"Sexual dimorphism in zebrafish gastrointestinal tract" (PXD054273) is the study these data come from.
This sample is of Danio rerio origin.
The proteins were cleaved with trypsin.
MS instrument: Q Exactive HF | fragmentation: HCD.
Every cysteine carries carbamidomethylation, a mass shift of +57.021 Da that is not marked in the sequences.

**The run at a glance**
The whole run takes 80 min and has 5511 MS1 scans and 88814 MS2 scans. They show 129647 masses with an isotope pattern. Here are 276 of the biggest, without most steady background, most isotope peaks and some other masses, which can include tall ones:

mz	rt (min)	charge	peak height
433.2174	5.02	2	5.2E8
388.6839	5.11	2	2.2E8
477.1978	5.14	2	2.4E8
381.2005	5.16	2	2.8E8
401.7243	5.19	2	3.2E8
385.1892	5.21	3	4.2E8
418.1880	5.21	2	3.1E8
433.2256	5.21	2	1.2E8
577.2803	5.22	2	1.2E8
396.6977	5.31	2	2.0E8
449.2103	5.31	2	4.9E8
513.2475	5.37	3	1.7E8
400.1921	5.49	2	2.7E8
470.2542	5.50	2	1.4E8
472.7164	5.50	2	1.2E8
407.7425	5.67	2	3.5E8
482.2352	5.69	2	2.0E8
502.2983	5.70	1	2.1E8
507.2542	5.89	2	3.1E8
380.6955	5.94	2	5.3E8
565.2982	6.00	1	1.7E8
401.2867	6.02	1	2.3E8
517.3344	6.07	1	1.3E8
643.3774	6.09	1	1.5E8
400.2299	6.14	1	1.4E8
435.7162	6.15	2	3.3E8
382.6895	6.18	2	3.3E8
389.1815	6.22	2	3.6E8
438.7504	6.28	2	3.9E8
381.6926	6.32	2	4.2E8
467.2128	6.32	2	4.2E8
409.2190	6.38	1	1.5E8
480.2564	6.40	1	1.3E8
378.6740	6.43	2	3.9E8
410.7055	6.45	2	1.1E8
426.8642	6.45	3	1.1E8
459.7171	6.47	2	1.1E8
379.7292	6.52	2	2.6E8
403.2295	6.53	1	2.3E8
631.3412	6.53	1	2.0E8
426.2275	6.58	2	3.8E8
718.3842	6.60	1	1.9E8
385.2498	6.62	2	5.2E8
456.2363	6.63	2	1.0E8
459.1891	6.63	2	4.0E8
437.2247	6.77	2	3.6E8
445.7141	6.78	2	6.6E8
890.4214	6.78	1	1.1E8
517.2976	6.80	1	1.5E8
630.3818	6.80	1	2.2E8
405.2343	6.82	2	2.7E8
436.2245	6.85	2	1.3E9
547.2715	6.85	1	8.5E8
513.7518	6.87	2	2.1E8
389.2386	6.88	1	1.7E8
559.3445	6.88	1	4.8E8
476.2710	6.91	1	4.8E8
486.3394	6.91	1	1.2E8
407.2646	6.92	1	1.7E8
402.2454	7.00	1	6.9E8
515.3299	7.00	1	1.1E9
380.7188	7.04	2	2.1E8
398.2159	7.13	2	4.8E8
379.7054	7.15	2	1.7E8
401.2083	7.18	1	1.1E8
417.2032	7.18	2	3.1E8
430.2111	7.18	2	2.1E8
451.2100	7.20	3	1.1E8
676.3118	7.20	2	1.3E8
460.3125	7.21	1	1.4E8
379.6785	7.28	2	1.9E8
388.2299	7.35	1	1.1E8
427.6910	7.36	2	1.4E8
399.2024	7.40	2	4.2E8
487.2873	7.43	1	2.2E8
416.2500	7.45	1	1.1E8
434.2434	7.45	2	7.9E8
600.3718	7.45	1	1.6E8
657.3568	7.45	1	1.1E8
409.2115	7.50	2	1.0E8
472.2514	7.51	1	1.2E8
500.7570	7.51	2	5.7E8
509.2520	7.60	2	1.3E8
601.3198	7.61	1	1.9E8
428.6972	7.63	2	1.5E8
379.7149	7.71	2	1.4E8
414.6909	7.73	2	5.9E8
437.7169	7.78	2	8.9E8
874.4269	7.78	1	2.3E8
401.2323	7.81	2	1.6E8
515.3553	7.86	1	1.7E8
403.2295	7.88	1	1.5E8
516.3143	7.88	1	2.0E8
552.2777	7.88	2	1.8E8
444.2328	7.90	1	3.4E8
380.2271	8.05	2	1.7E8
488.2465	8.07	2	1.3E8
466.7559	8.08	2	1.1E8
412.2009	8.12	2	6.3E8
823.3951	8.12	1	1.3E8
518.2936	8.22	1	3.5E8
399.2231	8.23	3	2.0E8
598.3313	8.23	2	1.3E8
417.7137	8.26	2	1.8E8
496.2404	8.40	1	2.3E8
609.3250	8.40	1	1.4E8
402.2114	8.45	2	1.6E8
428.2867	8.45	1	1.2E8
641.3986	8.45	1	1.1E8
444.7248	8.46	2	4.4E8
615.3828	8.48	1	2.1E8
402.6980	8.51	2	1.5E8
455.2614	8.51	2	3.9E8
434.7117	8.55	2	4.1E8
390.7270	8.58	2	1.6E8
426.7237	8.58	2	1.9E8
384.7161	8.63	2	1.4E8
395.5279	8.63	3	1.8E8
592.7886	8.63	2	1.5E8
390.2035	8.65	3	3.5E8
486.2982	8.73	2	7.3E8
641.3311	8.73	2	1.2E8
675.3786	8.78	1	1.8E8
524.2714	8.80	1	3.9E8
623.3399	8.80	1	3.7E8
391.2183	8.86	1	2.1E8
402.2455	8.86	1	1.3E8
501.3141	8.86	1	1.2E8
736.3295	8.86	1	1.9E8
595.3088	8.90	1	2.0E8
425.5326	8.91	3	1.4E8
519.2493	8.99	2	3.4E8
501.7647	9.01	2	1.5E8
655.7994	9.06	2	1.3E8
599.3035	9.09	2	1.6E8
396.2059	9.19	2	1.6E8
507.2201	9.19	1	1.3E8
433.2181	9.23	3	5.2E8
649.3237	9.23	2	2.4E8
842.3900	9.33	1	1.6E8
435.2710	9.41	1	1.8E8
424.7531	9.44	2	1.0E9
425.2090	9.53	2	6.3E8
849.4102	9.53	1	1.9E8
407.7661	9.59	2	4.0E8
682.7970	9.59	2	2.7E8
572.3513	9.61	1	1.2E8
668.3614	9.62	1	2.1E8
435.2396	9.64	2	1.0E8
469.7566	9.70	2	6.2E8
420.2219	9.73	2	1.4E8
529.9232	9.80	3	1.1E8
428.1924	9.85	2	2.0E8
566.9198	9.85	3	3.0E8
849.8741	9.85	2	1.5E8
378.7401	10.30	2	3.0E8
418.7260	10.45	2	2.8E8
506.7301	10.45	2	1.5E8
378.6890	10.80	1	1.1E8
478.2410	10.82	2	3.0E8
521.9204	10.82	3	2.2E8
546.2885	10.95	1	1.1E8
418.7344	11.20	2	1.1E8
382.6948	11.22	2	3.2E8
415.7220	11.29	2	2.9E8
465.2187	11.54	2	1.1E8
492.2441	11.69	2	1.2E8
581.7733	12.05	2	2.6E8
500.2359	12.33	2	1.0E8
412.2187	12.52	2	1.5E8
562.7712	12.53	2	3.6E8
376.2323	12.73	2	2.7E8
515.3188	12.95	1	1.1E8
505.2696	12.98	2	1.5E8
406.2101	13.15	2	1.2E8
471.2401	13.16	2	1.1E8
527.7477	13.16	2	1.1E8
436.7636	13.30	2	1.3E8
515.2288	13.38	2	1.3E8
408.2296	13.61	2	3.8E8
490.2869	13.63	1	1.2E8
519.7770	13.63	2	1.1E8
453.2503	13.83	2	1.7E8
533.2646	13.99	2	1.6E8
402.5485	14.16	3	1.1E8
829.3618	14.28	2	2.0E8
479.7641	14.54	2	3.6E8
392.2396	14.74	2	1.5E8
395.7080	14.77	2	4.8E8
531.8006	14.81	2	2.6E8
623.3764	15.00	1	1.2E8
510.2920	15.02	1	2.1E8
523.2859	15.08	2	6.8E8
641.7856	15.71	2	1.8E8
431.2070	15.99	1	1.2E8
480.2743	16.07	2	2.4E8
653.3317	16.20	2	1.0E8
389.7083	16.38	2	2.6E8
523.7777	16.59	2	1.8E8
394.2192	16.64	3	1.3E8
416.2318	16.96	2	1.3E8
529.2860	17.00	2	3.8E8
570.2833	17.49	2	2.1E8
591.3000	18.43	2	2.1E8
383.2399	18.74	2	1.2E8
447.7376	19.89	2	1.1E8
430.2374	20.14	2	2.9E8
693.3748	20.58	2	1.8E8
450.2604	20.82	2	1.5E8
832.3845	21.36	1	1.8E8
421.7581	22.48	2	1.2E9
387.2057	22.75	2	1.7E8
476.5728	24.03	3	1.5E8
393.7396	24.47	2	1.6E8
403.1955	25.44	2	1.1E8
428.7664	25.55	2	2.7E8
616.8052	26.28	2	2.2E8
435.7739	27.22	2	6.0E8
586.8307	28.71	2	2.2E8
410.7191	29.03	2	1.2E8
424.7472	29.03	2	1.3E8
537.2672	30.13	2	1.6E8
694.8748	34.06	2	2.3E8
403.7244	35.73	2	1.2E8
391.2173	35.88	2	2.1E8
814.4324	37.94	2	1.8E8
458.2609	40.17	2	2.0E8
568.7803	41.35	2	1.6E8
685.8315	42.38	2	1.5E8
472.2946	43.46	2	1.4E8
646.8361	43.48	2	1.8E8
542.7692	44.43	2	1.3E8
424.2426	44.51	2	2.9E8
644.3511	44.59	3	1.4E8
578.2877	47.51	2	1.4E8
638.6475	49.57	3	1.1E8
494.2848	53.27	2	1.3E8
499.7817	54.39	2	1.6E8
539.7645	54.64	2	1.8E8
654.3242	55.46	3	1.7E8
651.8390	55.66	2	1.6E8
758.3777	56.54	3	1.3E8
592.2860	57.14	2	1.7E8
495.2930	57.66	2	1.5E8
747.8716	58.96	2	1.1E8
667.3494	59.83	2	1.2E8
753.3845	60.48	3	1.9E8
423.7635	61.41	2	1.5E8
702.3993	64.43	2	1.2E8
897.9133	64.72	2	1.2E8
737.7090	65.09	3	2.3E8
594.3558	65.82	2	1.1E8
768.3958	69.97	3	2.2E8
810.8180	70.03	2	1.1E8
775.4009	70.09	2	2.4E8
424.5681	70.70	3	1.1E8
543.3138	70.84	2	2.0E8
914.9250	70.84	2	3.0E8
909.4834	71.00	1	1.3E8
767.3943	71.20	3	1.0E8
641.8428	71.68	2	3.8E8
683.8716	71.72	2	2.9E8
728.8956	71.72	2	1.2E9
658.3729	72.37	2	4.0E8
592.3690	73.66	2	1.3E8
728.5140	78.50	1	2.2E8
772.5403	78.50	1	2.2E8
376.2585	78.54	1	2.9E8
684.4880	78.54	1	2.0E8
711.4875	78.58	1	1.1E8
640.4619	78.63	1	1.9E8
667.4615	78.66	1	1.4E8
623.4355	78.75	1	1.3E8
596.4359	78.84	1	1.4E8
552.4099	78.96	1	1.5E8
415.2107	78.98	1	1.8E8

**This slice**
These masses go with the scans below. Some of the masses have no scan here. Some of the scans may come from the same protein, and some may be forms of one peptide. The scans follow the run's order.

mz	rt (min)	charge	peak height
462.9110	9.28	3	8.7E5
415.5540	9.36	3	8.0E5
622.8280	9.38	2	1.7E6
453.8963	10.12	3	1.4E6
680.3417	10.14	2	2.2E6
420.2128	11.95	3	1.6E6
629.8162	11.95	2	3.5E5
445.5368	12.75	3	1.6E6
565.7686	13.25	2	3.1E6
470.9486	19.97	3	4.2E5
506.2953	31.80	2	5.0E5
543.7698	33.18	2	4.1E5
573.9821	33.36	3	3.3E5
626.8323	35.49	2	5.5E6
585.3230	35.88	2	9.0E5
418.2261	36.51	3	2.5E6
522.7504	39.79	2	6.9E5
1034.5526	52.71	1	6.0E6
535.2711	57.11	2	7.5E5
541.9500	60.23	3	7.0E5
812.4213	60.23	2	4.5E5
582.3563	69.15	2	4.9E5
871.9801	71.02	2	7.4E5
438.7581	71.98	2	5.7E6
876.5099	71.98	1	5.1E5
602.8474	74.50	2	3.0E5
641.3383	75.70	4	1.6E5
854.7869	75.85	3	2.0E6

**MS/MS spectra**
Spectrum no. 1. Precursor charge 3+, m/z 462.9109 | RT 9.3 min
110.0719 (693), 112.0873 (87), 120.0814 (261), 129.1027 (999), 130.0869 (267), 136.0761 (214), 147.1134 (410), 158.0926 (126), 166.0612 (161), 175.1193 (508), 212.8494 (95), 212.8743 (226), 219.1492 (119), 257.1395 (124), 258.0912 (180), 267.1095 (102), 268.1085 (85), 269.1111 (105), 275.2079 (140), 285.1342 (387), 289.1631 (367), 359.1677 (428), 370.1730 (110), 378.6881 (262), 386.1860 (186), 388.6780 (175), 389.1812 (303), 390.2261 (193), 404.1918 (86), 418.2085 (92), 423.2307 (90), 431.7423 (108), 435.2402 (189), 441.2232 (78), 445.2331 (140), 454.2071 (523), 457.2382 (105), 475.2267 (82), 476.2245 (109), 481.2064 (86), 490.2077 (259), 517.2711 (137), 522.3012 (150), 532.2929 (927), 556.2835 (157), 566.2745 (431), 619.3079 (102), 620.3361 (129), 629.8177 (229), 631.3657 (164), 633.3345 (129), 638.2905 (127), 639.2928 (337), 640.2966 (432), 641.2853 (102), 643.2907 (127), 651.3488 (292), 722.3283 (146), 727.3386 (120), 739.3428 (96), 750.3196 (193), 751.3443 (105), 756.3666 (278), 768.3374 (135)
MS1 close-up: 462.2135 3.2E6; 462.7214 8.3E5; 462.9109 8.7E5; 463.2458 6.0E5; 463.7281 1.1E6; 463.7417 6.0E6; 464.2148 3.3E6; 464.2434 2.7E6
Annotated peaks:
| m/z | ion |
|---|---|
| 147.1134 | y1 |
| 275.2079 | y2 |
| 435.2402 | y3 |
| 532.2929 | y4 |
| 631.3657 | y5 |
| 556.2835 | y9^2 |
| 629.8177 | y10^2 |
| 619.3079 | b5 |
| 756.3666 | b6 |
| 378.6881 | b6^2 |
| 129.1027 | y1-H2O |
| 130.0869 | y1-NH3 |
| 418.2085 | y3-NH3 |
| 739.3428 | b6-NH3 |
| 370.1730 | b6-NH3^2 |
| 457.2382 | parent-NH3^3 |
| 386.1860 | int. PCK |
| 481.2064 | int. VDEH |
| 110.0719 | Imm-H |
| 120.0814 | Imm-F |
Best candidate: KFVDEHVPCKK
Reliability: 99%

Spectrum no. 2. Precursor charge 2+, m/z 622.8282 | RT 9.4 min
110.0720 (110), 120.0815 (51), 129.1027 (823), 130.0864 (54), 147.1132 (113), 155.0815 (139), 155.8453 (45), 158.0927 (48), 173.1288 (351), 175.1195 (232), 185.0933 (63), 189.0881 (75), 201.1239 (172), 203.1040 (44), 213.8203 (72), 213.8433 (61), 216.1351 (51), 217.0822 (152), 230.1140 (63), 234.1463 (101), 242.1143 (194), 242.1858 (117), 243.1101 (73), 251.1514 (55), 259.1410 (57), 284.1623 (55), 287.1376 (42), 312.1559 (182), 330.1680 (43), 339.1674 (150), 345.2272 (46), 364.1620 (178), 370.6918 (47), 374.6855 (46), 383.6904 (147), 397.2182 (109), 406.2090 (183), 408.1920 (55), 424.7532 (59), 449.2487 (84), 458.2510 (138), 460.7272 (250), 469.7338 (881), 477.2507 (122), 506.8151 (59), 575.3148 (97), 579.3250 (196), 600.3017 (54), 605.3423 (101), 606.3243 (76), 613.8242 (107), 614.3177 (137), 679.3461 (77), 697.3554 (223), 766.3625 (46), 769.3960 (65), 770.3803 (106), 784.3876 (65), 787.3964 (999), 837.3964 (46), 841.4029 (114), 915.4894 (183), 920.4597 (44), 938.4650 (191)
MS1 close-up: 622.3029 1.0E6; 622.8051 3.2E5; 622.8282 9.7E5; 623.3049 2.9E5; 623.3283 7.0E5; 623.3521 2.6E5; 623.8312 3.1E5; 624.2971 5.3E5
Annotated peaks:
| m/z | ion |
|---|---|
| 147.1132 | y1 |
| 234.1463 | y2 |
| 575.3148 | y5 |
| 787.3964 | y7 |
| 915.4894 | y8 |
| 458.2510 | y8^2 |
| 217.0822 | b2 |
| 330.1680 | b3 |
| 129.1027 | y1-H2O |
| 130.0864 | y1-NH3 |
| 216.1351 | y2-H2O |
| 770.3803 | y7-NH3 |
| 449.2487 | y8-H2O^2 |
| 312.1559 | b3-H2O |
| 189.0881 | a2 |
| 613.8242 | parent-H2O^2 |
| 614.3177 | parent-NH3^2 |
Best candidate: DTIKPDVNQSK
Reliability: 99%

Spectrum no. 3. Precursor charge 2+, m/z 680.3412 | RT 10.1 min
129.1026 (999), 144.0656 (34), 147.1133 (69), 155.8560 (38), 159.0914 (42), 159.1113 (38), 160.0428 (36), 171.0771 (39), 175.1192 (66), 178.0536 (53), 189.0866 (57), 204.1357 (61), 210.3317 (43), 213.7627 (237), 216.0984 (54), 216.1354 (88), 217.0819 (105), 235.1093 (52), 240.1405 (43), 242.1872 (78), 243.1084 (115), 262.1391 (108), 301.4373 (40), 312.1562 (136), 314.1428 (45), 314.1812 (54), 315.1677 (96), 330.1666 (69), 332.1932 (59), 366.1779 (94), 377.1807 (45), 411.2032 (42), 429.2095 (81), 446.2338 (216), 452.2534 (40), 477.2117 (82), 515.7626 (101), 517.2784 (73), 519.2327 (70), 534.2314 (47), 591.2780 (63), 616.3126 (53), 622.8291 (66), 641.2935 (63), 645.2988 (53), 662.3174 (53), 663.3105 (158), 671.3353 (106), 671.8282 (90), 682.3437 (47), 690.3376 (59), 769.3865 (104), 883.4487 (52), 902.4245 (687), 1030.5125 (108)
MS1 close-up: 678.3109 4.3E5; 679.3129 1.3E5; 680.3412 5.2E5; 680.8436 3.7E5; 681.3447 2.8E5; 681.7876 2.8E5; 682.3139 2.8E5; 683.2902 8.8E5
Compared with scan 2, the neutral mass is about 115.03 Da heavier. Shared peaks include scan 2's b2 and b3. Moved by the same mass, divided by the ion's charge: that scan's y1 to 262.1391 (y2 here), y5 to 690.3376 (y6 here), y7 to 902.4245 (y8 here), y8 to 1030.5125 (y9 here), y8^2 to 515.7626 (y9^2 here).
Annotated peaks:
| m/z | ion |
|---|---|
| 262.1391 | y2 |
| 591.2780 | y5 |
| 690.3376 | y6 |
| 902.4245 | y8 |
| 1030.5125 | y9 |
| 515.7626 | y9^2 |
| 622.8291 | y11^2 |
| 217.0819 | b2 |
| 330.1666 | b3 |
| 883.4487 | b8 |
| 312.1562 | b3-H2O |
| 189.0866 | a2 |
| 671.3353 | parent-H2O^2 |
| 671.8282 | parent-NH3^2 |
| 429.2095 | int. VNQS |
| 641.2935 | int. PDVNQS |
Best candidate: DTIKPDVNQSKD
Reliability: 99%

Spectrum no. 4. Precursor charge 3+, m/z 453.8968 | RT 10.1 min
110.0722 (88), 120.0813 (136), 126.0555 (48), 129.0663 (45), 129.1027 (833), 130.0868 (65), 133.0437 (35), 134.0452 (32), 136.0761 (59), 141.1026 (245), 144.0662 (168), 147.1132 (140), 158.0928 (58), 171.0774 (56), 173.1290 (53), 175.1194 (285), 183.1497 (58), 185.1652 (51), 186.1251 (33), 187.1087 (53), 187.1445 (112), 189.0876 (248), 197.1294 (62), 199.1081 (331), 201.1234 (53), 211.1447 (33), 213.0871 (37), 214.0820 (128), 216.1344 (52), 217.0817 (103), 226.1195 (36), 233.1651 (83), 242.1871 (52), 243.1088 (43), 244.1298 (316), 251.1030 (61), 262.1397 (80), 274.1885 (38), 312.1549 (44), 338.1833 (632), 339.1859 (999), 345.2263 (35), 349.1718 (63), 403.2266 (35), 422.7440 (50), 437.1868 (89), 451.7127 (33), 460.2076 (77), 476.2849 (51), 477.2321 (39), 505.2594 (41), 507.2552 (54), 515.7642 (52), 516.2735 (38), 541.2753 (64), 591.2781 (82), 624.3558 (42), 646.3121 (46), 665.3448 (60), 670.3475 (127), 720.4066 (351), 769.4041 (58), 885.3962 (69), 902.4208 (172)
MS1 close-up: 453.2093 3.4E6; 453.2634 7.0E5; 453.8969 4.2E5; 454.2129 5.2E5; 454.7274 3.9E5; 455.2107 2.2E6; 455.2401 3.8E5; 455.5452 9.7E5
The same neutral mass as scan 3, at another charge and at about the same time. Shared peaks include scan 3's b2, y2, y5, y8 and y9^2.
Annotated peaks:
| m/z | ion |
|---|---|
| 134.0452 | y1 |
| 262.1397 | y2 |
| 349.1718 | y3 |
| 477.2321 | y4 |
| 591.2781 | y5 |
| 902.4208 | y8 |
| 451.7127 | y8^2 |
| 515.7642 | y9^2 |
| 217.0817 | b2 |
| 670.3475 | b6 |
| 769.4041 | b7 |
| 244.1298 | y2-H2O |
| 460.2076 | y4-NH3 |
| 885.3962 | y8-NH3 |
| 507.2552 | y9-NH3^2 |
| 312.1549 | b3-H2O |
| 189.0876 | a2 |
Best candidate: DTIKPDVNQSKD
Reliability: 99%

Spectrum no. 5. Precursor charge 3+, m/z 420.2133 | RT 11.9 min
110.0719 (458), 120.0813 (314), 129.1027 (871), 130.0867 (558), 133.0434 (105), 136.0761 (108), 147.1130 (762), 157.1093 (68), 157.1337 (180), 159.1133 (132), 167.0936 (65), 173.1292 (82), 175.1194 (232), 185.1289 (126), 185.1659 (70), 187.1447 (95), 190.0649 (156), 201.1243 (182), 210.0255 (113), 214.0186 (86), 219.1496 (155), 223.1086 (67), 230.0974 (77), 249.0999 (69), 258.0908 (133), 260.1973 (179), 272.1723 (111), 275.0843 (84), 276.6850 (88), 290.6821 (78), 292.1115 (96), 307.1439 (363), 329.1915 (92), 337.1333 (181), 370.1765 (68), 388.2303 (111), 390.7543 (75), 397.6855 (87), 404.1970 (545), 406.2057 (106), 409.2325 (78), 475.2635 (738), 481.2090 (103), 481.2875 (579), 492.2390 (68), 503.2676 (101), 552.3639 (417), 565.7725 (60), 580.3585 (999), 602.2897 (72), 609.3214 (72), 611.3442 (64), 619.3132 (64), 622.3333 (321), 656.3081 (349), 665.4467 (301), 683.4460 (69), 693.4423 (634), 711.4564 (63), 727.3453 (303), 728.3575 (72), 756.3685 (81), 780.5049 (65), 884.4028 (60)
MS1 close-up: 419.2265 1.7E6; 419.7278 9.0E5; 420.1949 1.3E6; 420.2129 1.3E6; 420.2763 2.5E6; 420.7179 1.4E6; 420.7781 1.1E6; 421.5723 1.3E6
Compared with scan 1, the neutral mass is about 128.09 Da lighter. Shared peaks include that scan's b5, b6 and y1. Shifted by that mass, divided by the ion's charge: scan 1's y3 to 307.1439 (y2 here), y4 to 404.1970 (y3 here), y5 to 503.2676 (y4 here), y9^2 to 492.2390 (y8^2 here), y10^2 to 565.7725 (y9^2 here).
Annotated peaks:
| m/z | ion |
|---|---|
| 147.1130 | y1 |
| 307.1439 | y2 |
| 404.1970 | y3 |
| 503.2676 | y4 |
| 884.4028 | y7 |
| 492.2390 | y8^2 |
| 565.7725 | y9^2 |
| 619.3132 | b5 |
| 756.3685 | b6 |
| 129.1027 | y1-H2O |
| 130.0867 | y1-NH3 |
| 602.2897 | b5-NH3 |
| 370.1765 | b6-NH3^2 |
| 481.2090 | int. VDEH |
| 110.0719 | Imm-H |
| 120.0813 | Imm-F |
| 133.0434 | Imm-C(cam) |
Best candidate: KFVDEHVPCK
Reliability: 99%

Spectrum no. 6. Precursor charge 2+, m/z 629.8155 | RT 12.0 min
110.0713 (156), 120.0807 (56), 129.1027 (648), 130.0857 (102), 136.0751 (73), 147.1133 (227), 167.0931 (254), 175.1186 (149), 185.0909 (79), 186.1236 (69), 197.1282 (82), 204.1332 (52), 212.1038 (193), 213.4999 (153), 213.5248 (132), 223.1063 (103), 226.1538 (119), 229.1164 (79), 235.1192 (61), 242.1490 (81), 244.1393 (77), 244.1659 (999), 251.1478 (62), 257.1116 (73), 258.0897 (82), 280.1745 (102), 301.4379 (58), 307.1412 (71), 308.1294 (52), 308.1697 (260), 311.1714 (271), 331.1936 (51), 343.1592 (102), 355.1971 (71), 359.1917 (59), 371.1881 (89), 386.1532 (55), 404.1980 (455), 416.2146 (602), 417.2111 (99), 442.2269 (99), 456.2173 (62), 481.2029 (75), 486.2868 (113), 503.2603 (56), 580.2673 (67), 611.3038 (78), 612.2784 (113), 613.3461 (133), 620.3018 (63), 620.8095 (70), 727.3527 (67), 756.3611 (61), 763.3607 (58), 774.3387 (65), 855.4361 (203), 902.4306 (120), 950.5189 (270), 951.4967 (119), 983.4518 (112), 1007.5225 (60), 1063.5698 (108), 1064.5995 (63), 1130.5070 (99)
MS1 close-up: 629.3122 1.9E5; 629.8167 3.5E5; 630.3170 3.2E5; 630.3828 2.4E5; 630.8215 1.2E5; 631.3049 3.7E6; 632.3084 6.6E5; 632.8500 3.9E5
Same neutral mass as scan 5, at another charge and at about the same time. Shared peaks include scan 5's b6, y1, y2, y3 and y4.
Annotated peaks:
| m/z | ion |
|---|---|
| 147.1133 | y1 |
| 307.1412 | y2 |
| 404.1980 | y3 |
| 503.2603 | y4 |
| 983.4518 | y8 |
| 1130.5070 | y9 |
| 756.3611 | b6 |
| 855.4361 | b7 |
| 129.1027 | y1-H2O |
| 130.0857 | y1-NH3 |
| 620.8095 | parent-H2O^2 |
| 110.0713 | Imm-H |
| 120.0807 | Imm-F |
Best candidate: KFVDEHVPCK
Reliability: 99%

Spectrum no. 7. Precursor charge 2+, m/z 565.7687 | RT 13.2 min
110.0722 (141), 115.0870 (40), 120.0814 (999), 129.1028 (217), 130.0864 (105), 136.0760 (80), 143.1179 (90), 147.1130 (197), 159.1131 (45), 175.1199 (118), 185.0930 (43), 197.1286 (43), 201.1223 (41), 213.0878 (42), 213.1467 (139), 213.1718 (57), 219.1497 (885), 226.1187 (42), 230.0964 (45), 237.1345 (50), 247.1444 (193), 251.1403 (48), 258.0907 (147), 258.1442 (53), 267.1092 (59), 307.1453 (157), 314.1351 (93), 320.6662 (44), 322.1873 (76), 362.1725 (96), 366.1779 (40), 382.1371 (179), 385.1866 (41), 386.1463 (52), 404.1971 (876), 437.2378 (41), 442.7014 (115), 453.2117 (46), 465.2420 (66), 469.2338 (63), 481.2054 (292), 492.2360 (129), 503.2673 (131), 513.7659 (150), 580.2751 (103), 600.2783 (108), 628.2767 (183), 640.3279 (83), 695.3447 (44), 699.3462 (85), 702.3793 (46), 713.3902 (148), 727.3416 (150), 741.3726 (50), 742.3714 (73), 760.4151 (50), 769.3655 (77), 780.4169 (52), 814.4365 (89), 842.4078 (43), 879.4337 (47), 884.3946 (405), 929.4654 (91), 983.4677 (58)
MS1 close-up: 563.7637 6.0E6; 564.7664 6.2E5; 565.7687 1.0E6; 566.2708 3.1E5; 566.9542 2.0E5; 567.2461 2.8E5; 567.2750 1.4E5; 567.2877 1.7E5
Compared with scan 6, the neutral mass is about 128.09 Da lighter. Shared peaks include that scan's y1, y2, y3, y4 and y8. Moved by the same mass: that scan's b6 to 628.2767 (b5 here), b7 to 727.3416 (b6 here).
Annotated peaks:
| m/z | ion |
|---|---|
| 147.1130 | y1 |
| 307.1453 | y2 |
| 404.1971 | y3 |
| 503.2673 | y4 |
| 640.3279 | y5 |
| 320.6662 | y5^2 |
| 769.3655 | y6 |
| 385.1866 | y6^2 |
| 884.3946 | y7 |
| 442.7014 | y7^2 |
| 983.4677 | y8 |
| 492.2360 | y8^2 |
| 247.1444 | b2 |
| 362.1725 | b3 |
| 628.2767 | b5 |
| 727.3416 | b6 |
| 129.1028 | y1-H2O |
| 130.0864 | y1-NH3 |
| 219.1497 | a2 |
| 600.2783 | a5 |
| 699.3462 | a6 |
| 197.1286 | int. VP |
| 230.0964 | int. PC-CO |
| 237.1345 | int. HV |
| 258.0907 | int. PC |
| 267.1092 | int. EH |
| 366.1779 | int. EHV |
| 382.1371 | int. DEH |
| 481.2054 | int. VDEH |
| 110.0722 | Imm-H |
| 120.0814 | Imm-F |
Best candidate: FVDEHVPCK
Reliability: 99%

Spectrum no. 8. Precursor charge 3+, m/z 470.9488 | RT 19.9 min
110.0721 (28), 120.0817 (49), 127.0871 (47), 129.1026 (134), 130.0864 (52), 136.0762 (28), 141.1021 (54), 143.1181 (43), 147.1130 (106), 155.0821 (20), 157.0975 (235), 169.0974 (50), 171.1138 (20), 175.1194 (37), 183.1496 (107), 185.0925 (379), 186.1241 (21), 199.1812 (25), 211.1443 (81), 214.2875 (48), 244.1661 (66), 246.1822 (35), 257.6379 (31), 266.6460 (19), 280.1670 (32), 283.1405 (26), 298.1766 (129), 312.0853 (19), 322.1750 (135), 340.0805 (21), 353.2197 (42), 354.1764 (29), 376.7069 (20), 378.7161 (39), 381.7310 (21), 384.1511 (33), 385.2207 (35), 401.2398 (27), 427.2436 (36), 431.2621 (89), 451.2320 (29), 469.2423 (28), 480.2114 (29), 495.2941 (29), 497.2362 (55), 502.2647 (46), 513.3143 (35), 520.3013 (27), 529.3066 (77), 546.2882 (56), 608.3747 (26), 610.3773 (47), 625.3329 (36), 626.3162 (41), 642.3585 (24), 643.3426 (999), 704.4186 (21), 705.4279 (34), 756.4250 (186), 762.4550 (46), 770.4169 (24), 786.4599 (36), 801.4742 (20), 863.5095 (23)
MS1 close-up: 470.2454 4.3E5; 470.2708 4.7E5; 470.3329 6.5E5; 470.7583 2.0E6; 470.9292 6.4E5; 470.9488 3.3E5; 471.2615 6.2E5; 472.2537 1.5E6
Annotated peaks:
| m/z | ion |
|---|---|
| 147.1130 | y1 |
| 704.4186 | y6 |
| 801.4742 | y7 |
| 401.2398 | y7^2 |
| 385.2207 | b3 |
| 129.1026 | y1-H2O |
| 130.0864 | y1-NH3 |
Best candidate: ERVPKPTITIEK
Reliability: 90%
Another precursor seems to contribute: SPLPDGNLK (2+), giving b2 185.0925, b3 298.1766, y4 431.2621, y5 546.2882, y6 643.3426, y7 756.4250

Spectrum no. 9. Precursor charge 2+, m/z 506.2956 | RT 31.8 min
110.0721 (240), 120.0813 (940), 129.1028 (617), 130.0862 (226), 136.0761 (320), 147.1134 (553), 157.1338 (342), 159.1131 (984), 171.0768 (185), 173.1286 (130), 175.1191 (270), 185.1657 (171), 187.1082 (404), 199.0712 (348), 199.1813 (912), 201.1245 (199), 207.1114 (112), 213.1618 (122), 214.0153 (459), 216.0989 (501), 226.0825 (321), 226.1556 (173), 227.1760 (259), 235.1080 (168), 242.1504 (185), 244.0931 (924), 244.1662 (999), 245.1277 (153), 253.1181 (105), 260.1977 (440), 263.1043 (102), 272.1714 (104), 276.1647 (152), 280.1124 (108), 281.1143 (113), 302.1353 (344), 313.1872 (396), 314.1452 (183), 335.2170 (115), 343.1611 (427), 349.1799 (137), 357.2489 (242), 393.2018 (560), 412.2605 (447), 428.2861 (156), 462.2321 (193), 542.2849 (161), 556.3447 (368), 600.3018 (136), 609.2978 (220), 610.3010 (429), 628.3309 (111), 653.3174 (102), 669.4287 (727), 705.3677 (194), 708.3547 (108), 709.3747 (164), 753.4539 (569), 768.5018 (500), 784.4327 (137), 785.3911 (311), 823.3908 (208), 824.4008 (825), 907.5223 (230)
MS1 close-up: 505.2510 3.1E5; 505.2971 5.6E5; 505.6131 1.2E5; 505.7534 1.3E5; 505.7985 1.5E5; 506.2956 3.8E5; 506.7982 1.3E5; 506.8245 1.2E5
Annotated peaks:
| m/z | ion |
|---|---|
| 147.1134 | y1 |
| 244.1662 | y2 |
| 357.2489 | y3 |
| 428.2861 | y4 |
| 556.3447 | y5 |
| 669.4287 | y6 |
| 335.2170 | y6^2 |
| 768.5018 | y7 |
| 244.0931 | b2 |
| 343.1611 | b3 |
| 129.1028 | y1-H2O |
| 130.0862 | y1-NH3 |
| 226.1556 | y2-H2O |
| 226.0825 | b2-H2O |
| 216.0989 | a2 |
| 313.1872 | int. IQA |
Best candidate: NEVIQALPK
Reliability: 99%

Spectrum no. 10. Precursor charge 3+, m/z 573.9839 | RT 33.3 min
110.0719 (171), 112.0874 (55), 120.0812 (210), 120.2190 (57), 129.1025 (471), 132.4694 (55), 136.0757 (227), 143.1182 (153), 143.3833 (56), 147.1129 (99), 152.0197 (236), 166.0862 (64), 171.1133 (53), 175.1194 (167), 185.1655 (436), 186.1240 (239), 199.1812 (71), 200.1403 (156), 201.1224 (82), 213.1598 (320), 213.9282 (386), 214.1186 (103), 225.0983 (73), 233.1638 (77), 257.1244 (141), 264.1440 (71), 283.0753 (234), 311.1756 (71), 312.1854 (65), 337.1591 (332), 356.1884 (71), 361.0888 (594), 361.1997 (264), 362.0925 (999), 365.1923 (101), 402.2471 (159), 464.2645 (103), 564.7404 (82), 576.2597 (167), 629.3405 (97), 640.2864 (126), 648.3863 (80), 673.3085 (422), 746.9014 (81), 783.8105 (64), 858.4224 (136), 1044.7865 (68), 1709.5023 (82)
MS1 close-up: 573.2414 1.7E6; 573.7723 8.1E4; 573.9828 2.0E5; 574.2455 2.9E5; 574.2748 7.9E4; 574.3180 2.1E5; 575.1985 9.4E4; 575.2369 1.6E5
Annotated peaks:
| m/z | ion |
|---|---|
| 175.1194 | y1 |
| 576.2597 | y5 |
| 673.3085 | y6 |
| 337.1591 | y6^2 |
| 858.4224 | y8 |
| 746.9014 | y14^2 |
| 365.1923 | b3 |
| 464.2645 | b4 |
| 648.3863 | b6 |
| 200.1403 | a2 |
| 110.0719 | Imm-H |
| 112.0874 | Imm-R-NH3 |
Best candidate: NIHVLATIGKPPCGSR
Reliability: 99%

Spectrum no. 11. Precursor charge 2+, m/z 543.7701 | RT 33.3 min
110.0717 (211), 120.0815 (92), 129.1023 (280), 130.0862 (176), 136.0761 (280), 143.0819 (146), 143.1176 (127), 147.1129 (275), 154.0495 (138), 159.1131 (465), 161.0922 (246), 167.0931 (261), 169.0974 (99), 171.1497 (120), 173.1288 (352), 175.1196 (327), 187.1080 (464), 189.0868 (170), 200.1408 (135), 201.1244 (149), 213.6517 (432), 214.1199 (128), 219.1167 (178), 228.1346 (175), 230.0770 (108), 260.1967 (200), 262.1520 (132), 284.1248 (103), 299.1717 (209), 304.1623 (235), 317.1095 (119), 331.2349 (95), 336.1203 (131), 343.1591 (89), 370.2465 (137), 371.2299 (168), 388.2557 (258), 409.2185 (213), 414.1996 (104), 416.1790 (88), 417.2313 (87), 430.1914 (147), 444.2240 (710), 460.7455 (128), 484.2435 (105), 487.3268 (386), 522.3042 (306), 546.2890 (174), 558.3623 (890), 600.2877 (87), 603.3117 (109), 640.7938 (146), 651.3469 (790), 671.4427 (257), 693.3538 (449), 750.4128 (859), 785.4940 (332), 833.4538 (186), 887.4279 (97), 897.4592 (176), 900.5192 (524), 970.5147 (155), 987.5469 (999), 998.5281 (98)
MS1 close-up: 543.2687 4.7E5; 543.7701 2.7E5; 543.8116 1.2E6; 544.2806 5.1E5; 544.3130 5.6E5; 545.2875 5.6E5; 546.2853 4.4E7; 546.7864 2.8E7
Annotated peaks:
| m/z | ion |
|---|---|
| 175.1196 | y1 |
| 262.1520 | y2 |
| 409.2185 | y3 |
| 522.3042 | y4 |
| 651.3469 | y5 |
| 750.4128 | y6 |
| 897.4592 | y7 |
| 189.0868 | b2 |
| 336.1203 | b3 |
| 833.4538 | y7-CH4SO |
| 161.0922 | a2 |
| 120.0815 | Imm-F |
Best candidate: TSM(+15.99)VEIFSR picked at isotope +1
Reliability: 99%

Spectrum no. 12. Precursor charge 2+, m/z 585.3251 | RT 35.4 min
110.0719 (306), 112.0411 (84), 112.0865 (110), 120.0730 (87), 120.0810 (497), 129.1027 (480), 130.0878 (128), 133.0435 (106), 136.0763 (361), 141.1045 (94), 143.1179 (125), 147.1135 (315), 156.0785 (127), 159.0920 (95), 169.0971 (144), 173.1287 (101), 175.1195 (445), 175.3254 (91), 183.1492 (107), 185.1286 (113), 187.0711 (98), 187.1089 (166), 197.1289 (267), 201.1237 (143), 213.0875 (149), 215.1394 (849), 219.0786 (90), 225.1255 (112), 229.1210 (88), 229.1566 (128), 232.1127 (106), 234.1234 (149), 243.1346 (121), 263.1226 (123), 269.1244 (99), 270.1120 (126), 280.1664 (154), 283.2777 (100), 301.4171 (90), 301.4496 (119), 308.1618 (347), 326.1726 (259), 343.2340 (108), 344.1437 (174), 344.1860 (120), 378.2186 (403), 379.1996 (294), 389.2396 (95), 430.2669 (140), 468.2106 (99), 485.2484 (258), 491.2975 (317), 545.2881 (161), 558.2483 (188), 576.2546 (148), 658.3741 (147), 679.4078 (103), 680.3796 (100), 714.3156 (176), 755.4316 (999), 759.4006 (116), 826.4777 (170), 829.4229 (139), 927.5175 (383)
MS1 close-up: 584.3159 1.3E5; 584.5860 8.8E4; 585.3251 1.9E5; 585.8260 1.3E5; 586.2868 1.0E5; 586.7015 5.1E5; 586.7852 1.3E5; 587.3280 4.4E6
Annotated peaks:
| m/z | ion |
|---|---|
| 147.1135 | y1 |
| 343.2340 | y3 |
| 430.2669 | y4 |
| 545.2881 | y5 |
| 658.3741 | y6 |
| 755.4316 | y7 |
| 378.2186 | y7^2 |
| 826.4777 | y8 |
| 927.5175 | y9 |
| 243.1346 | b2 |
| 344.1860 | b3 |
| 129.1027 | y1-H2O |
| 130.0878 | y1-NH3 |
| 229.1566 | y2-NH3 |
| 225.1255 | b2-H2O |
| 326.1726 | b3-H2O |
| 215.1394 | a2 |
Best candidate: EITAPIDSPVK
Reliability: 99%

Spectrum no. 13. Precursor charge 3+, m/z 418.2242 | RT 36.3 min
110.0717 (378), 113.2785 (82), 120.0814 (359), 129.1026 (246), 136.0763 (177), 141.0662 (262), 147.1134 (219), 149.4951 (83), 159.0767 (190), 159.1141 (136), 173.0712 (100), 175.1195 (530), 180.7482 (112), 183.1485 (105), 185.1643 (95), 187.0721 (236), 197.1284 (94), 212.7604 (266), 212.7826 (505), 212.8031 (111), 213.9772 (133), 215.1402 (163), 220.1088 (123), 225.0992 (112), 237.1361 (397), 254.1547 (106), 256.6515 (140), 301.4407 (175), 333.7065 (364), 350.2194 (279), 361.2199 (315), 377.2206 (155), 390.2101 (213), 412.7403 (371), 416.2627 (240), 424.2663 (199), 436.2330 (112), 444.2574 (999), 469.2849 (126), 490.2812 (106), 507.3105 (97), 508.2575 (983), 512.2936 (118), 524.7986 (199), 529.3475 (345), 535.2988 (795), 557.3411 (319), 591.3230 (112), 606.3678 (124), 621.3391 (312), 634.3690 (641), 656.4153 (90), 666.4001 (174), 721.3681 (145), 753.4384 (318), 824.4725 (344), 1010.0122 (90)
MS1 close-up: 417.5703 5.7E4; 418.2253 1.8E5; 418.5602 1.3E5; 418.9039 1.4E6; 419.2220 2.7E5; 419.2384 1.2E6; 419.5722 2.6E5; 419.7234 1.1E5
Annotated peaks:
| m/z | ion |
|---|---|
| 175.1195 | y1 |
| 416.2627 | y3 |
| 529.3475 | y4 |
| 666.4001 | y5 |
| 333.7065 | y5^2 |
| 753.4384 | y6 |
| 377.2206 | y6^2 |
| 824.4725 | y7 |
| 412.7403 | y7^2 |
| 469.2849 | y8^2 |
| 591.3230 | y10^2 |
| 187.0721 | b2 |
| 524.7986 | y9-H2O^2 |
| 159.0767 | a2 |
| 110.0717 | Imm-H |
Best candidate: ADEIASHLLQR
Reliability: 90%
Another precursor seems to contribute: VHIGQVIM(+15.99)SVR (3+), giving b2 237.1361, b3 350.2194, y3 361.2199, y4 508.2575, b5 535.2988, y5 621.3391, b6 634.3690

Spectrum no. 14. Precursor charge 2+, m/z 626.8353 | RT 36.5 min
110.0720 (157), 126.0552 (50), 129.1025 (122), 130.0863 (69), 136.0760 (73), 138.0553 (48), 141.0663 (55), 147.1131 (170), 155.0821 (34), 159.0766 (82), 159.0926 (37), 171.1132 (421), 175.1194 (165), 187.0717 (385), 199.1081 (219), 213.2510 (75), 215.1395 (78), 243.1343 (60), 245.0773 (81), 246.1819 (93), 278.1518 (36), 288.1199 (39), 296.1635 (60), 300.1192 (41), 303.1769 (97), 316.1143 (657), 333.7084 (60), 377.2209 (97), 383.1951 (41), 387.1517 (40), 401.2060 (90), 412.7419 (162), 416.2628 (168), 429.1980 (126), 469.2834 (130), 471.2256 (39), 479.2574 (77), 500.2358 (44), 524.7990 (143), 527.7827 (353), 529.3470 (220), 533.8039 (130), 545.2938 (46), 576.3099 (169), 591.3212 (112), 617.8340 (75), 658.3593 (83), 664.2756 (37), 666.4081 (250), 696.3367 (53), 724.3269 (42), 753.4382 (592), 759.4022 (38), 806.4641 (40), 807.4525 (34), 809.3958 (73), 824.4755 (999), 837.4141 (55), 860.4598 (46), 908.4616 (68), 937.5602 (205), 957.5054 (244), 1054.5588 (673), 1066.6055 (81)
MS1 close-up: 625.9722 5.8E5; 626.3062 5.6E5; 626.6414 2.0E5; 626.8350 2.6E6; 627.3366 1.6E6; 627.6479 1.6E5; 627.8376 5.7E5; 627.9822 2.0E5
The same neutral mass as scan 13, in a different charge state and at about the same time. Shared peaks include that scan's y5, y5^2, y6, y6^2, y7, y7^2, y8^2 and y10^2.
Annotated peaks:
| m/z | ion |
|---|---|
| 175.1194 | y1 |
| 303.1769 | y2 |
| 416.2628 | y3 |
| 529.3470 | y4 |
| 666.4081 | y5 |
| 333.7084 | y5^2 |
| 753.4382 | y6 |
| 377.2209 | y6^2 |
| 824.4755 | y7 |
| 412.7419 | y7^2 |
| 937.5602 | y8 |
| 469.2834 | y8^2 |
| 1066.6055 | y9 |
| 533.8039 | y9^2 |
| 591.3212 | y10^2 |
| 187.0717 | b2 |
| 316.1143 | b3 |
| 429.1980 | b4 |
| 500.2358 | b5 |
| 724.3269 | b7 |
| 837.4141 | b8 |
| 806.4641 | y7-H2O |
| 807.4525 | y7-NH3 |
| 524.7990 | y9-H2O^2 |
| 159.0766 | a2 |
| 288.1199 | a3 |
| 401.2060 | a4 |
| 696.3367 | a7 |
| 617.8340 | parent-H2O^2 |
| 215.1395 | int. EI-CO |
| 243.1343 | int. EI |
| 245.0773 | int. DE |
| 110.0720 | Imm-H |
Best candidate: ADEIASHLLQR
Reliability: 99%

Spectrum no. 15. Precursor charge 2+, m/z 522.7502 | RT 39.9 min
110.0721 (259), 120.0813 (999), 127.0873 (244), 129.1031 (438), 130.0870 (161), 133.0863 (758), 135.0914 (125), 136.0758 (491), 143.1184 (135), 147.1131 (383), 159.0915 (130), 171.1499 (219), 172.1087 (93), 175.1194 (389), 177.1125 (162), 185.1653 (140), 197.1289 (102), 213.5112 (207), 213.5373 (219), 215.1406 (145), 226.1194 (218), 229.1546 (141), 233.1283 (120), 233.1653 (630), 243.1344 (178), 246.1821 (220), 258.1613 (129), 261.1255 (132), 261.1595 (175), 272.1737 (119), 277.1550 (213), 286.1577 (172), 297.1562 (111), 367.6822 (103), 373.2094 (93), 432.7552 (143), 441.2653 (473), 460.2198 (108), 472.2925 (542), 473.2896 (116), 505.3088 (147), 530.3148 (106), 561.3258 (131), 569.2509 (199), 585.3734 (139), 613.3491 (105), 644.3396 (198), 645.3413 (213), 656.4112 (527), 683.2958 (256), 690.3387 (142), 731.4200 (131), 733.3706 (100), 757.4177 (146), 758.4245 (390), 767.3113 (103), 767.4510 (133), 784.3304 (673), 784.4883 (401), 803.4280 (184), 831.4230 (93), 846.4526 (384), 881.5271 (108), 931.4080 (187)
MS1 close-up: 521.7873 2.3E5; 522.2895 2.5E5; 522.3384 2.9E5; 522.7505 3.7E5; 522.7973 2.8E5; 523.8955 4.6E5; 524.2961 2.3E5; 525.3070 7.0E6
Annotated peaks:
| m/z | ion |
|---|---|
| 175.1194 | y1 |
| 569.2509 | y4 |
| 683.2958 | y5 |
| 931.4080 | y7 |
| 261.1595 | b2 |
| 767.3113 | y6-NH3 |
| 233.1653 | a2 |
| 120.0813 | Imm-F |
Best candidate: LFTNFCSR
Reliability: 99%

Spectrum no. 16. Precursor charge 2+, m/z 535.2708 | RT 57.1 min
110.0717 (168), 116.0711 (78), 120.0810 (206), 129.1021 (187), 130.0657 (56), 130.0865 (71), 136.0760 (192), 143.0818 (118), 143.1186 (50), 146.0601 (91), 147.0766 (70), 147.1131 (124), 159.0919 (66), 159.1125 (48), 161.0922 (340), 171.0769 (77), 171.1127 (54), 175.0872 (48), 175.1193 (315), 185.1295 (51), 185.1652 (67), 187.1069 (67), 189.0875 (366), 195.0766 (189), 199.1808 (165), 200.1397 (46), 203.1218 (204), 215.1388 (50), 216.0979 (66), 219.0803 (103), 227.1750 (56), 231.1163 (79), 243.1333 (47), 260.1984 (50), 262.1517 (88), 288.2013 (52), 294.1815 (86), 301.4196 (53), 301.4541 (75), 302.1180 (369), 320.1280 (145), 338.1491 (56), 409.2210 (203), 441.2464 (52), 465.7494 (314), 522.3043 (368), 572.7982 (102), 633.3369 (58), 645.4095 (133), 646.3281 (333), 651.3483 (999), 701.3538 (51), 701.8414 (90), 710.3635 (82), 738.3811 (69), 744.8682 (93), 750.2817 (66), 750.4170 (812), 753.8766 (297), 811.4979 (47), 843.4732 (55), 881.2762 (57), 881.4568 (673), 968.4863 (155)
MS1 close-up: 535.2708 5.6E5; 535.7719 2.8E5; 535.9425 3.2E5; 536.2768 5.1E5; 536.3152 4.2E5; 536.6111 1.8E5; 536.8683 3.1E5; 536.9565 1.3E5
Annotated peaks:
| m/z | ion |
|---|---|
| 175.1193 | y1 |
| 262.1517 | y2 |
| 409.2210 | y3 |
| 522.3043 | y4 |
| 651.3483 | y5 |
| 750.4170 | y6 |
| 881.4568 | y7 |
| 968.4863 | y8 |
| 189.0875 | b2 |
| 320.1280 | b3 |
| 633.3369 | y5-H2O |
| 171.0769 | b2-H2O |
| 302.1180 | b3-H2O |
| 161.0922 | a2 |
| 203.1218 | int. MV-CO |
| 215.1388 | int. EI-CO |
| 219.0803 | int. SM |
| 231.1163 | int. MV |
| 243.1333 | int. EI |
| 120.0810 | Imm-F |
Best candidate: TSMVEIFSR
Reliability: 99%

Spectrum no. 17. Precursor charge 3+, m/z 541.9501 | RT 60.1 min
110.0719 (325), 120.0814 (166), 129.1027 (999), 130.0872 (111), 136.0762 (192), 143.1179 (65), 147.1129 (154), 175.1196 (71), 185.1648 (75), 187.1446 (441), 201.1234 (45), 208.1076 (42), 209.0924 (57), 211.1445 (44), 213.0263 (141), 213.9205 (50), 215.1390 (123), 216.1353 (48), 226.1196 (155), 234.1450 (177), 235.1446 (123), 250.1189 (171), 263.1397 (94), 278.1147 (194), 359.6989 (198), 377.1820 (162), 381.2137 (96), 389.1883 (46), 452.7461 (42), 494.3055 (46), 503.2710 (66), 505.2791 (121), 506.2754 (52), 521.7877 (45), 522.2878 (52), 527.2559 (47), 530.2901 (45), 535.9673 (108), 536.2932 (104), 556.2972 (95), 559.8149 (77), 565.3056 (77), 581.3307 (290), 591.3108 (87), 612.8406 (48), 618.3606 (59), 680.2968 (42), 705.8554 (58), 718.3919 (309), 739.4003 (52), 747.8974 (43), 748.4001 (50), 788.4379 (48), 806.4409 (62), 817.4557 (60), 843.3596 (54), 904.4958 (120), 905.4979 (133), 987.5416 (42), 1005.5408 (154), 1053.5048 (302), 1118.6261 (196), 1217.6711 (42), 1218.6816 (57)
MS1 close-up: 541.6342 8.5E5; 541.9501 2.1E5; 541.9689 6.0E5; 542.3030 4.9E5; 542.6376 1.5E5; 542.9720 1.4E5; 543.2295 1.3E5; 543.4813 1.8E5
Annotated peaks:
| m/z | ion |
|---|---|
| 175.1196 | y1 |
| 226.1196 | y3^2 |
| 680.2968 | y5 |
| 843.3596 | y6 |
| 1053.5048 | y8 |
| 527.2559 | y8^2 |
| 591.3108 | y9^2 |
| 215.1390 | b2 |
| 187.1446 | a2 |
| 120.0814 | Imm-F |
| 136.0762 | Imm-Y |
Best candidate: TLLDKPLYNDFER
Reliability: 99%

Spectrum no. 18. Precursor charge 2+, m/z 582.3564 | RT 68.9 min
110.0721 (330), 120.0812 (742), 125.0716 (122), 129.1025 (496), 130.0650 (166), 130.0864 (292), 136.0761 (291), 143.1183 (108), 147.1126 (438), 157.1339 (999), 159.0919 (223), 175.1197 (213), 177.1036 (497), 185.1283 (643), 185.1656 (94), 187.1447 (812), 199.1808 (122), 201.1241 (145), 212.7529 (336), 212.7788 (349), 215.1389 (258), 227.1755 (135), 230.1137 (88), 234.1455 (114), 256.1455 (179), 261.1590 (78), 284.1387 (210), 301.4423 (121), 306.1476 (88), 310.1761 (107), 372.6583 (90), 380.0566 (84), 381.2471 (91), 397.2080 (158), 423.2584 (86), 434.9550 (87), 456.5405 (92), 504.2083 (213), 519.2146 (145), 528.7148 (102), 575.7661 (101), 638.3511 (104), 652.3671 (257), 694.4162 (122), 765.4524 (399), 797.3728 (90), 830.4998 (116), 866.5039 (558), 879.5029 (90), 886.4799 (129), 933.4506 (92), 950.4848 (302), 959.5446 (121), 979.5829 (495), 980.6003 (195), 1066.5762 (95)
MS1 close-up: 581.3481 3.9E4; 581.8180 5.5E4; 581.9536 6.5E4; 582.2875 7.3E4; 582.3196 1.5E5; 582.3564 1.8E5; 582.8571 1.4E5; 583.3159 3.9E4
Annotated peaks:
| m/z | ion |
|---|---|
| 147.1126 | y1 |
| 310.1761 | y2 |
| 423.2584 | y3 |
| 652.3671 | y5 |
| 765.4524 | y6 |
| 866.5039 | y7 |
| 979.5829 | y8 |
| 185.1283 | b2 |
| 129.1025 | y1-H2O |
| 130.0864 | y1-NH3 |
| 381.2471 | b4-H2O |
| 157.1339 | a2 |
| 136.0761 | Imm-Y |
Best candidate: AILTLTQLYK
Reliability: 99%

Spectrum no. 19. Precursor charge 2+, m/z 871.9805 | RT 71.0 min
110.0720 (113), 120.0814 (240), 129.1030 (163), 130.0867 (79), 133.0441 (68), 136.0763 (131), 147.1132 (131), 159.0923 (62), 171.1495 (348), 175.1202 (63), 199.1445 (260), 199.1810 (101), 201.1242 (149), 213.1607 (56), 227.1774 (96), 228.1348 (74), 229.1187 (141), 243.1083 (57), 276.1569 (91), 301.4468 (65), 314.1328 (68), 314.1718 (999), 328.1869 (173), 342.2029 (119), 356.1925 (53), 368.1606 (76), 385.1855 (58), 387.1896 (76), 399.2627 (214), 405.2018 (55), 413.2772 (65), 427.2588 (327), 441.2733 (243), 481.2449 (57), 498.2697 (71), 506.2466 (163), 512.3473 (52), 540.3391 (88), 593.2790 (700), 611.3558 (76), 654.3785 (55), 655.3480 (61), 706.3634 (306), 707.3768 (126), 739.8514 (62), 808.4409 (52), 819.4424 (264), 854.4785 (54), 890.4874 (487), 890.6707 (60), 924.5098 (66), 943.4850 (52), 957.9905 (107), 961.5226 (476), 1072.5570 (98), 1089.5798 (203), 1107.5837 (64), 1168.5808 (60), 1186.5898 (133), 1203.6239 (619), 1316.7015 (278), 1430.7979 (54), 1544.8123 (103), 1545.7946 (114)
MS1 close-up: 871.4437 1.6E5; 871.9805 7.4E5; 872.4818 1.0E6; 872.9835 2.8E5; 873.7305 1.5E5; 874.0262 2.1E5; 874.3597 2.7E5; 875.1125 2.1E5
Annotated peaks:
| m/z | ion |
|---|---|
| 147.1132 | y1 |
| 276.1569 | y2 |
| 405.2018 | y3 |
| 506.2466 | y4 |
| 593.2790 | y5 |
| 706.3634 | y6 |
| 819.4424 | y7 |
| 890.4874 | y8 |
| 961.5226 | y9 |
| 1089.5798 | y10 |
| 1203.6239 | y11 |
| 1316.7015 | y12 |
| 1544.8123 | y14 |
| 199.1445 | b2 |
| 314.1718 | b3 |
| 427.2588 | b4 |
| 540.3391 | b5 |
| 654.3785 | b6 |
| 924.5098 | b9 |
| 129.1030 | y1-H2O |
| 130.0867 | y1-NH3 |
| 387.1896 | y3-H2O |
| 1072.5570 | y10-NH3 |
| 1186.5898 | y11-NH3 |
| 171.1495 | a2 |
| 399.2627 | a4 |
| 512.3473 | a5 |
| 199.1810 | int. LL-CO |
| 201.1242 | int. IS |
| 227.1774 | int. LL |
| 228.1348 | int. LN |
| 229.1187 | int. DL |
| 243.1083 | int. NQ |
| 328.1869 | int. VDL |
| 342.2029 | int. DLL |
| 356.1925 | int. LNQ |
| 385.1855 | int. NQAA |
| 441.2733 | int. VDLL |
Best candidate: VVDLLNQAALISTEEK
Reliability: 99%

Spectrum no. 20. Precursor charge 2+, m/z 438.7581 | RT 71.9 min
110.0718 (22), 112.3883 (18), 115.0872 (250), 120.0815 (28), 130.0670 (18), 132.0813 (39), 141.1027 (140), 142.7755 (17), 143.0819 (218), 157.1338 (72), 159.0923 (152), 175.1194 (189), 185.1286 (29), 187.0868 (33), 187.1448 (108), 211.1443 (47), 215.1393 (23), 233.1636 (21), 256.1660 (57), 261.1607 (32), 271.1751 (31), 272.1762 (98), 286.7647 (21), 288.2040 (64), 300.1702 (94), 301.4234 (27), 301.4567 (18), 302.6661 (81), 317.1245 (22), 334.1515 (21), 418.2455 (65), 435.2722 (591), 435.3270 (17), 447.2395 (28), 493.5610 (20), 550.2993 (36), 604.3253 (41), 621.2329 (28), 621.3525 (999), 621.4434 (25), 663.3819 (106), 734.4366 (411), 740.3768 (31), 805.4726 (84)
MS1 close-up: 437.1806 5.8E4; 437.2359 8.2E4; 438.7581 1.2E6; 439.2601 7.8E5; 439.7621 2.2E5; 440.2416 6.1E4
Annotated peaks:
| m/z | ion |
|---|---|
| 175.1194 | y1 |
| 288.2040 | y2 |
| 435.2722 | y3 |
| 621.3525 | y4 |
| 734.4366 | y5 |
| 805.4726 | y6 |
| 143.0819 | b2 |
| 256.1660 | b3 |
| 271.1751 | y2-NH3 |
| 418.2455 | y3-NH3 |
| 604.3253 | y4-NH3 |
| 302.6661 | y4-NH3^2 |
| 115.0872 | a2 |
| 157.1338 | int. AL-CO |
| 185.1286 | int. AL |
| 233.1636 | int. FL-CO |
| 261.1607 | int. FL |
| 272.1762 | int. LW-CO |
| 300.1702 | int. LW |
| 447.2395 | int. LWF |
| 120.0815 | Imm-F |
| 159.0923 | Imm-W |
Best candidate: AALWFLR
Reliability: 99%

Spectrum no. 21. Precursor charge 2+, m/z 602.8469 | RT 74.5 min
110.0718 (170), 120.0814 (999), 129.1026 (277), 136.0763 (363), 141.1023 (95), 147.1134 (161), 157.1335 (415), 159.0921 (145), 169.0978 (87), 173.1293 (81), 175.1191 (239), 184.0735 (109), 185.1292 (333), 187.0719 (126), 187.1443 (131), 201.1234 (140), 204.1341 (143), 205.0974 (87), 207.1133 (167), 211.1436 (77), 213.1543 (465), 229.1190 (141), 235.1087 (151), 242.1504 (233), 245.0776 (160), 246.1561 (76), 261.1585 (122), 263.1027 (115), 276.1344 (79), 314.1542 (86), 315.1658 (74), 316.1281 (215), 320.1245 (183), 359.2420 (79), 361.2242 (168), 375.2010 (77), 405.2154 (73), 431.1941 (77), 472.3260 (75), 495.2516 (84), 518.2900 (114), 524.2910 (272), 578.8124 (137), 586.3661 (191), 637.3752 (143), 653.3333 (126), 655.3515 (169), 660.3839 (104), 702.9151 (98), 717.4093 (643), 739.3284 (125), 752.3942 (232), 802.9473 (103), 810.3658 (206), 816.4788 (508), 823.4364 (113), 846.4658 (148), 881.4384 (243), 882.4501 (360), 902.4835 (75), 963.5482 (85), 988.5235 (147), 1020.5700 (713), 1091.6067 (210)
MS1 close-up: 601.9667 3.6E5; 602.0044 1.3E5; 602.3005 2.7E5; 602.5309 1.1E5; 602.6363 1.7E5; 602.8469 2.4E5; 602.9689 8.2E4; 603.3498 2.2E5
Annotated peaks:
| m/z | ion |
|---|---|
| 175.1191 | y1 |
| 246.1561 | y2 |
| 359.2420 | y3 |
| 472.3260 | y4 |
| 586.3661 | y5 |
| 717.4093 | y6 |
| 816.4788 | y7 |
| 963.5482 | y8 |
| 1020.5700 | y9 |
| 1091.6067 | y10 |
| 185.1292 | b2 |
| 242.1504 | b3 |
| 157.1335 | a2 |
| 205.0974 | int. GF |
| 276.1344 | int. AGF |
| 375.2010 | int. AGFV |
| 120.0814 | Imm-F |
Best candidate: LAGFVMNILAR
Reliability: 99%

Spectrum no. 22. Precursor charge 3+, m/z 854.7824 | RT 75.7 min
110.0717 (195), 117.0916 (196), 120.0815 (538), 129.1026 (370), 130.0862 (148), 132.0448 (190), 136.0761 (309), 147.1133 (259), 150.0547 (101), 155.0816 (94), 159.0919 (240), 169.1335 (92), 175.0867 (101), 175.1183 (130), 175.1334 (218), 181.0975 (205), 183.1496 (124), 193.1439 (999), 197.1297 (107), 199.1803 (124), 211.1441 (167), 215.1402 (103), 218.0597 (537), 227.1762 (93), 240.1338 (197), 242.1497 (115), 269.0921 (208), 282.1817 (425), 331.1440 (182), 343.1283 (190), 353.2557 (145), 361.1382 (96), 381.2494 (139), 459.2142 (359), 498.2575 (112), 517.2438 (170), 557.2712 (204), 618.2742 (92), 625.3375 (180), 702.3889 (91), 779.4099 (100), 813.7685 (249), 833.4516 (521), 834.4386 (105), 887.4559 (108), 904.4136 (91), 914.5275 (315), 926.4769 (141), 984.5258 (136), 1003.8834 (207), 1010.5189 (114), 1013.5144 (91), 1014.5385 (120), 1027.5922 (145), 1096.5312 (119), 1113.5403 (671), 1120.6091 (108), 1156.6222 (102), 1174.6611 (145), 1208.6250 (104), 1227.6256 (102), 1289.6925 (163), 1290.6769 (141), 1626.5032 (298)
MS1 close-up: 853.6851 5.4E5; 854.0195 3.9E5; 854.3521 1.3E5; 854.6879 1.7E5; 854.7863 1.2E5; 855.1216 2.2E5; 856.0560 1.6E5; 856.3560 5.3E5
Annotated peaks:
| m/z | ion |
|---|---|
| 147.1133 | y1 |
| 914.5275 | y7 |
| 1027.5922 | y8 |
| 1174.6611 | y9 |
| 1289.6925 | y10 |
| 625.3375 | b6 |
| 779.4099 | b8 |
| 926.4769 | b9 |
| 1013.5144 | b10 |
| 1010.5189 | b18^2 |
| 1208.6250 | b21^2 |
| 129.1026 | y1-H2O |
| 130.0862 | y1-NH3 |
| 240.1338 | b3-H2O |
| 498.2575 | b10-H2O^2 |
| 120.0815 | Imm-F |
| 159.0919 | Imm-W |
Best candidate: SAVRPNPGFSM(+15.99)LDFLSQRPWLK
Reliability: 90%

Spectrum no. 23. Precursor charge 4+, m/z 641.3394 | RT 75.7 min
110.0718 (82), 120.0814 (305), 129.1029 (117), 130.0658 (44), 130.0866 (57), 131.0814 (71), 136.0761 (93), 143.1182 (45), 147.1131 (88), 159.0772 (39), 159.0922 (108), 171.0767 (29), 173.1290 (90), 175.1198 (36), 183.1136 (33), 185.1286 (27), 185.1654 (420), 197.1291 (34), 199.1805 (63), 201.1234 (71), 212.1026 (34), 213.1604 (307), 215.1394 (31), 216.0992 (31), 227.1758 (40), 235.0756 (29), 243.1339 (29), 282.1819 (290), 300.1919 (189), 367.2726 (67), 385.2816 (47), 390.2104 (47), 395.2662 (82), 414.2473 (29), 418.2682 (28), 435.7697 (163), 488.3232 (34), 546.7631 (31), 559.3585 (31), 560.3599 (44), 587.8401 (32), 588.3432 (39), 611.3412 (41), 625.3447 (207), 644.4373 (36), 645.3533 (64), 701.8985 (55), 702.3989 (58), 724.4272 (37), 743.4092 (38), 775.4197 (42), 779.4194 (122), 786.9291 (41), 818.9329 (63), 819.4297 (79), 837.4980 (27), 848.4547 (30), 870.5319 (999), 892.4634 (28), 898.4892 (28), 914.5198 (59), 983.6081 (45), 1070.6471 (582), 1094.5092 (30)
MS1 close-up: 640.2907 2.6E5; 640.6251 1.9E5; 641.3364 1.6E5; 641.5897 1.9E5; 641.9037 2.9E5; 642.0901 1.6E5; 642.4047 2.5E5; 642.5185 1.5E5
Same neutral mass as scan 22, in a different charge state and at about the same time. Recurring here: that scan's b6, b8, y1 and y7.
Annotated peaks:
| m/z | ion |
|---|---|
| 147.1131 | y1 |
| 914.5198 | y7 |
| 587.8401 | y9^2 |
| 645.3533 | y10^2 |
| 701.8985 | y11^2 |
| 775.4197 | y12^2 |
| 818.9329 | y13^2 |
| 892.4634 | y14^2 |
| 159.0772 | b2 |
| 414.2473 | b4 |
| 625.3447 | b6 |
| 779.4194 | b8 |
| 390.2104 | b8^2 |
| 129.1029 | y1-H2O |
| 130.0866 | y1-NH3 |
| 786.9291 | y13-CH4SO^2 |
| 131.0814 | a2 |
| 120.0814 | Imm-F |
| 159.0922 | Imm-W |
| 588.3432 | y9^2 isotope |
| 702.3989 | y11^2 isotope |
| 819.4297 | y13^2 isotope |
Best candidate: SAVRPNPGFSM(+15.99)LDFLSQRPWLK
Reliability: 99%

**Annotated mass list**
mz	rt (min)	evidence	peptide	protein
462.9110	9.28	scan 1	KFVDEHVPCKK	si:ch211-132g1.3
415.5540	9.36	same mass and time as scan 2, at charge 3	DTIKPDVNQSK	prdx1
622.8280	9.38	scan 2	DTIKPDVNQSK	prdx1
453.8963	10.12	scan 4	DTIKPDVNQSKD	prdx1
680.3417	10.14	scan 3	DTIKPDVNQSKD	prdx1
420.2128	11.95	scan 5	KFVDEHVPCK	si:ch211-132g1.3
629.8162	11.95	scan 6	KFVDEHVPCK	si:ch211-132g1.3
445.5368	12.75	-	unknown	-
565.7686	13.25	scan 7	FVDEHVPCK	si:ch211-132g1.3
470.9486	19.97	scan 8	ERVPKPTITIEK	si:ch211-132g1.3
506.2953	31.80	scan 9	NEVIQALPK	sympk
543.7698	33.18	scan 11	TSM(+15.99)VEIFSR picked at isotope +1	ugt1a2
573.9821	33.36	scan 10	NIHVLATIGKPPCGSR	apmap
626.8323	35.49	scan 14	ADEIASHLLQR	ugt1a2
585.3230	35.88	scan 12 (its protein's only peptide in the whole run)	EITAPIDSPVK	igsf3l (rests on one peptide)
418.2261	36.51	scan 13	ADEIASHLLQR	ugt1a2
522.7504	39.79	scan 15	LFTNFCSR	smyd5
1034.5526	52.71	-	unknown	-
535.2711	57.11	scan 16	TSMVEIFSR	ugt1a2
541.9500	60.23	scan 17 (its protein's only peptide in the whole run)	TLLDKPLYNDFER	alox5a (rests on one peptide)
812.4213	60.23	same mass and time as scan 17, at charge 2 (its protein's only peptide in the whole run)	TLLDKPLYNDFER	alox5a (rests on one peptide)
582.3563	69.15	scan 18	AILTLTQLYK	sympk
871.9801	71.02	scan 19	VVDLLNQAALISTEEK	sympk
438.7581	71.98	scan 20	AALWFLR	ugt1a2
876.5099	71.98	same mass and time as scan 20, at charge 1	AALWFLR	ugt1a2
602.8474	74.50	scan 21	LAGFVMNILAR	sympk
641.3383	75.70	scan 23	SAVRPNPGFSM(+15.99)LDFLSQRPWLK	apmap
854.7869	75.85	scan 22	SAVRPNPGFSM(+15.99)LDFLSQRPWLK	apmap

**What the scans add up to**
- Scans 1, 5, 6, 7 and 8: 4 peptides of Uncharacterized protein si:ch211-132g1.3 isoform X1 (si:ch211-132g1.3, A0AC58JFY6). These scans cover residues 178-189 and 303-313 of its 442 residues.
- Scans 2, 3 and 4: 2 peptides of Peroxiredoxin-1 isoform X1 (prdx1, A0AC58GT66). These scans cover residues 182-193 of its 199 residues.
- Scans 9, 18, 19 and 21: 4 peptides of Symplekin (sympk, A0A0R4I9D6). These scans cover residues 31-46, 124-133, 899-907 and 1010-1020 of its 1248 residues.
- Scans 10, 22 and 23: 2 peptides of Adipocyte plasma membrane-associated protein (apmap, Q803F5). These scans cover residues 127-142 and 320-341 of its 415 residues.
- Scans 11, 13, 14, 16 and 20: 3 peptides of UDP-glucuronosyltransferase (ugt1a2, F1QM88). These scans cover residues 223-233 and 235-250 of its 520 residues.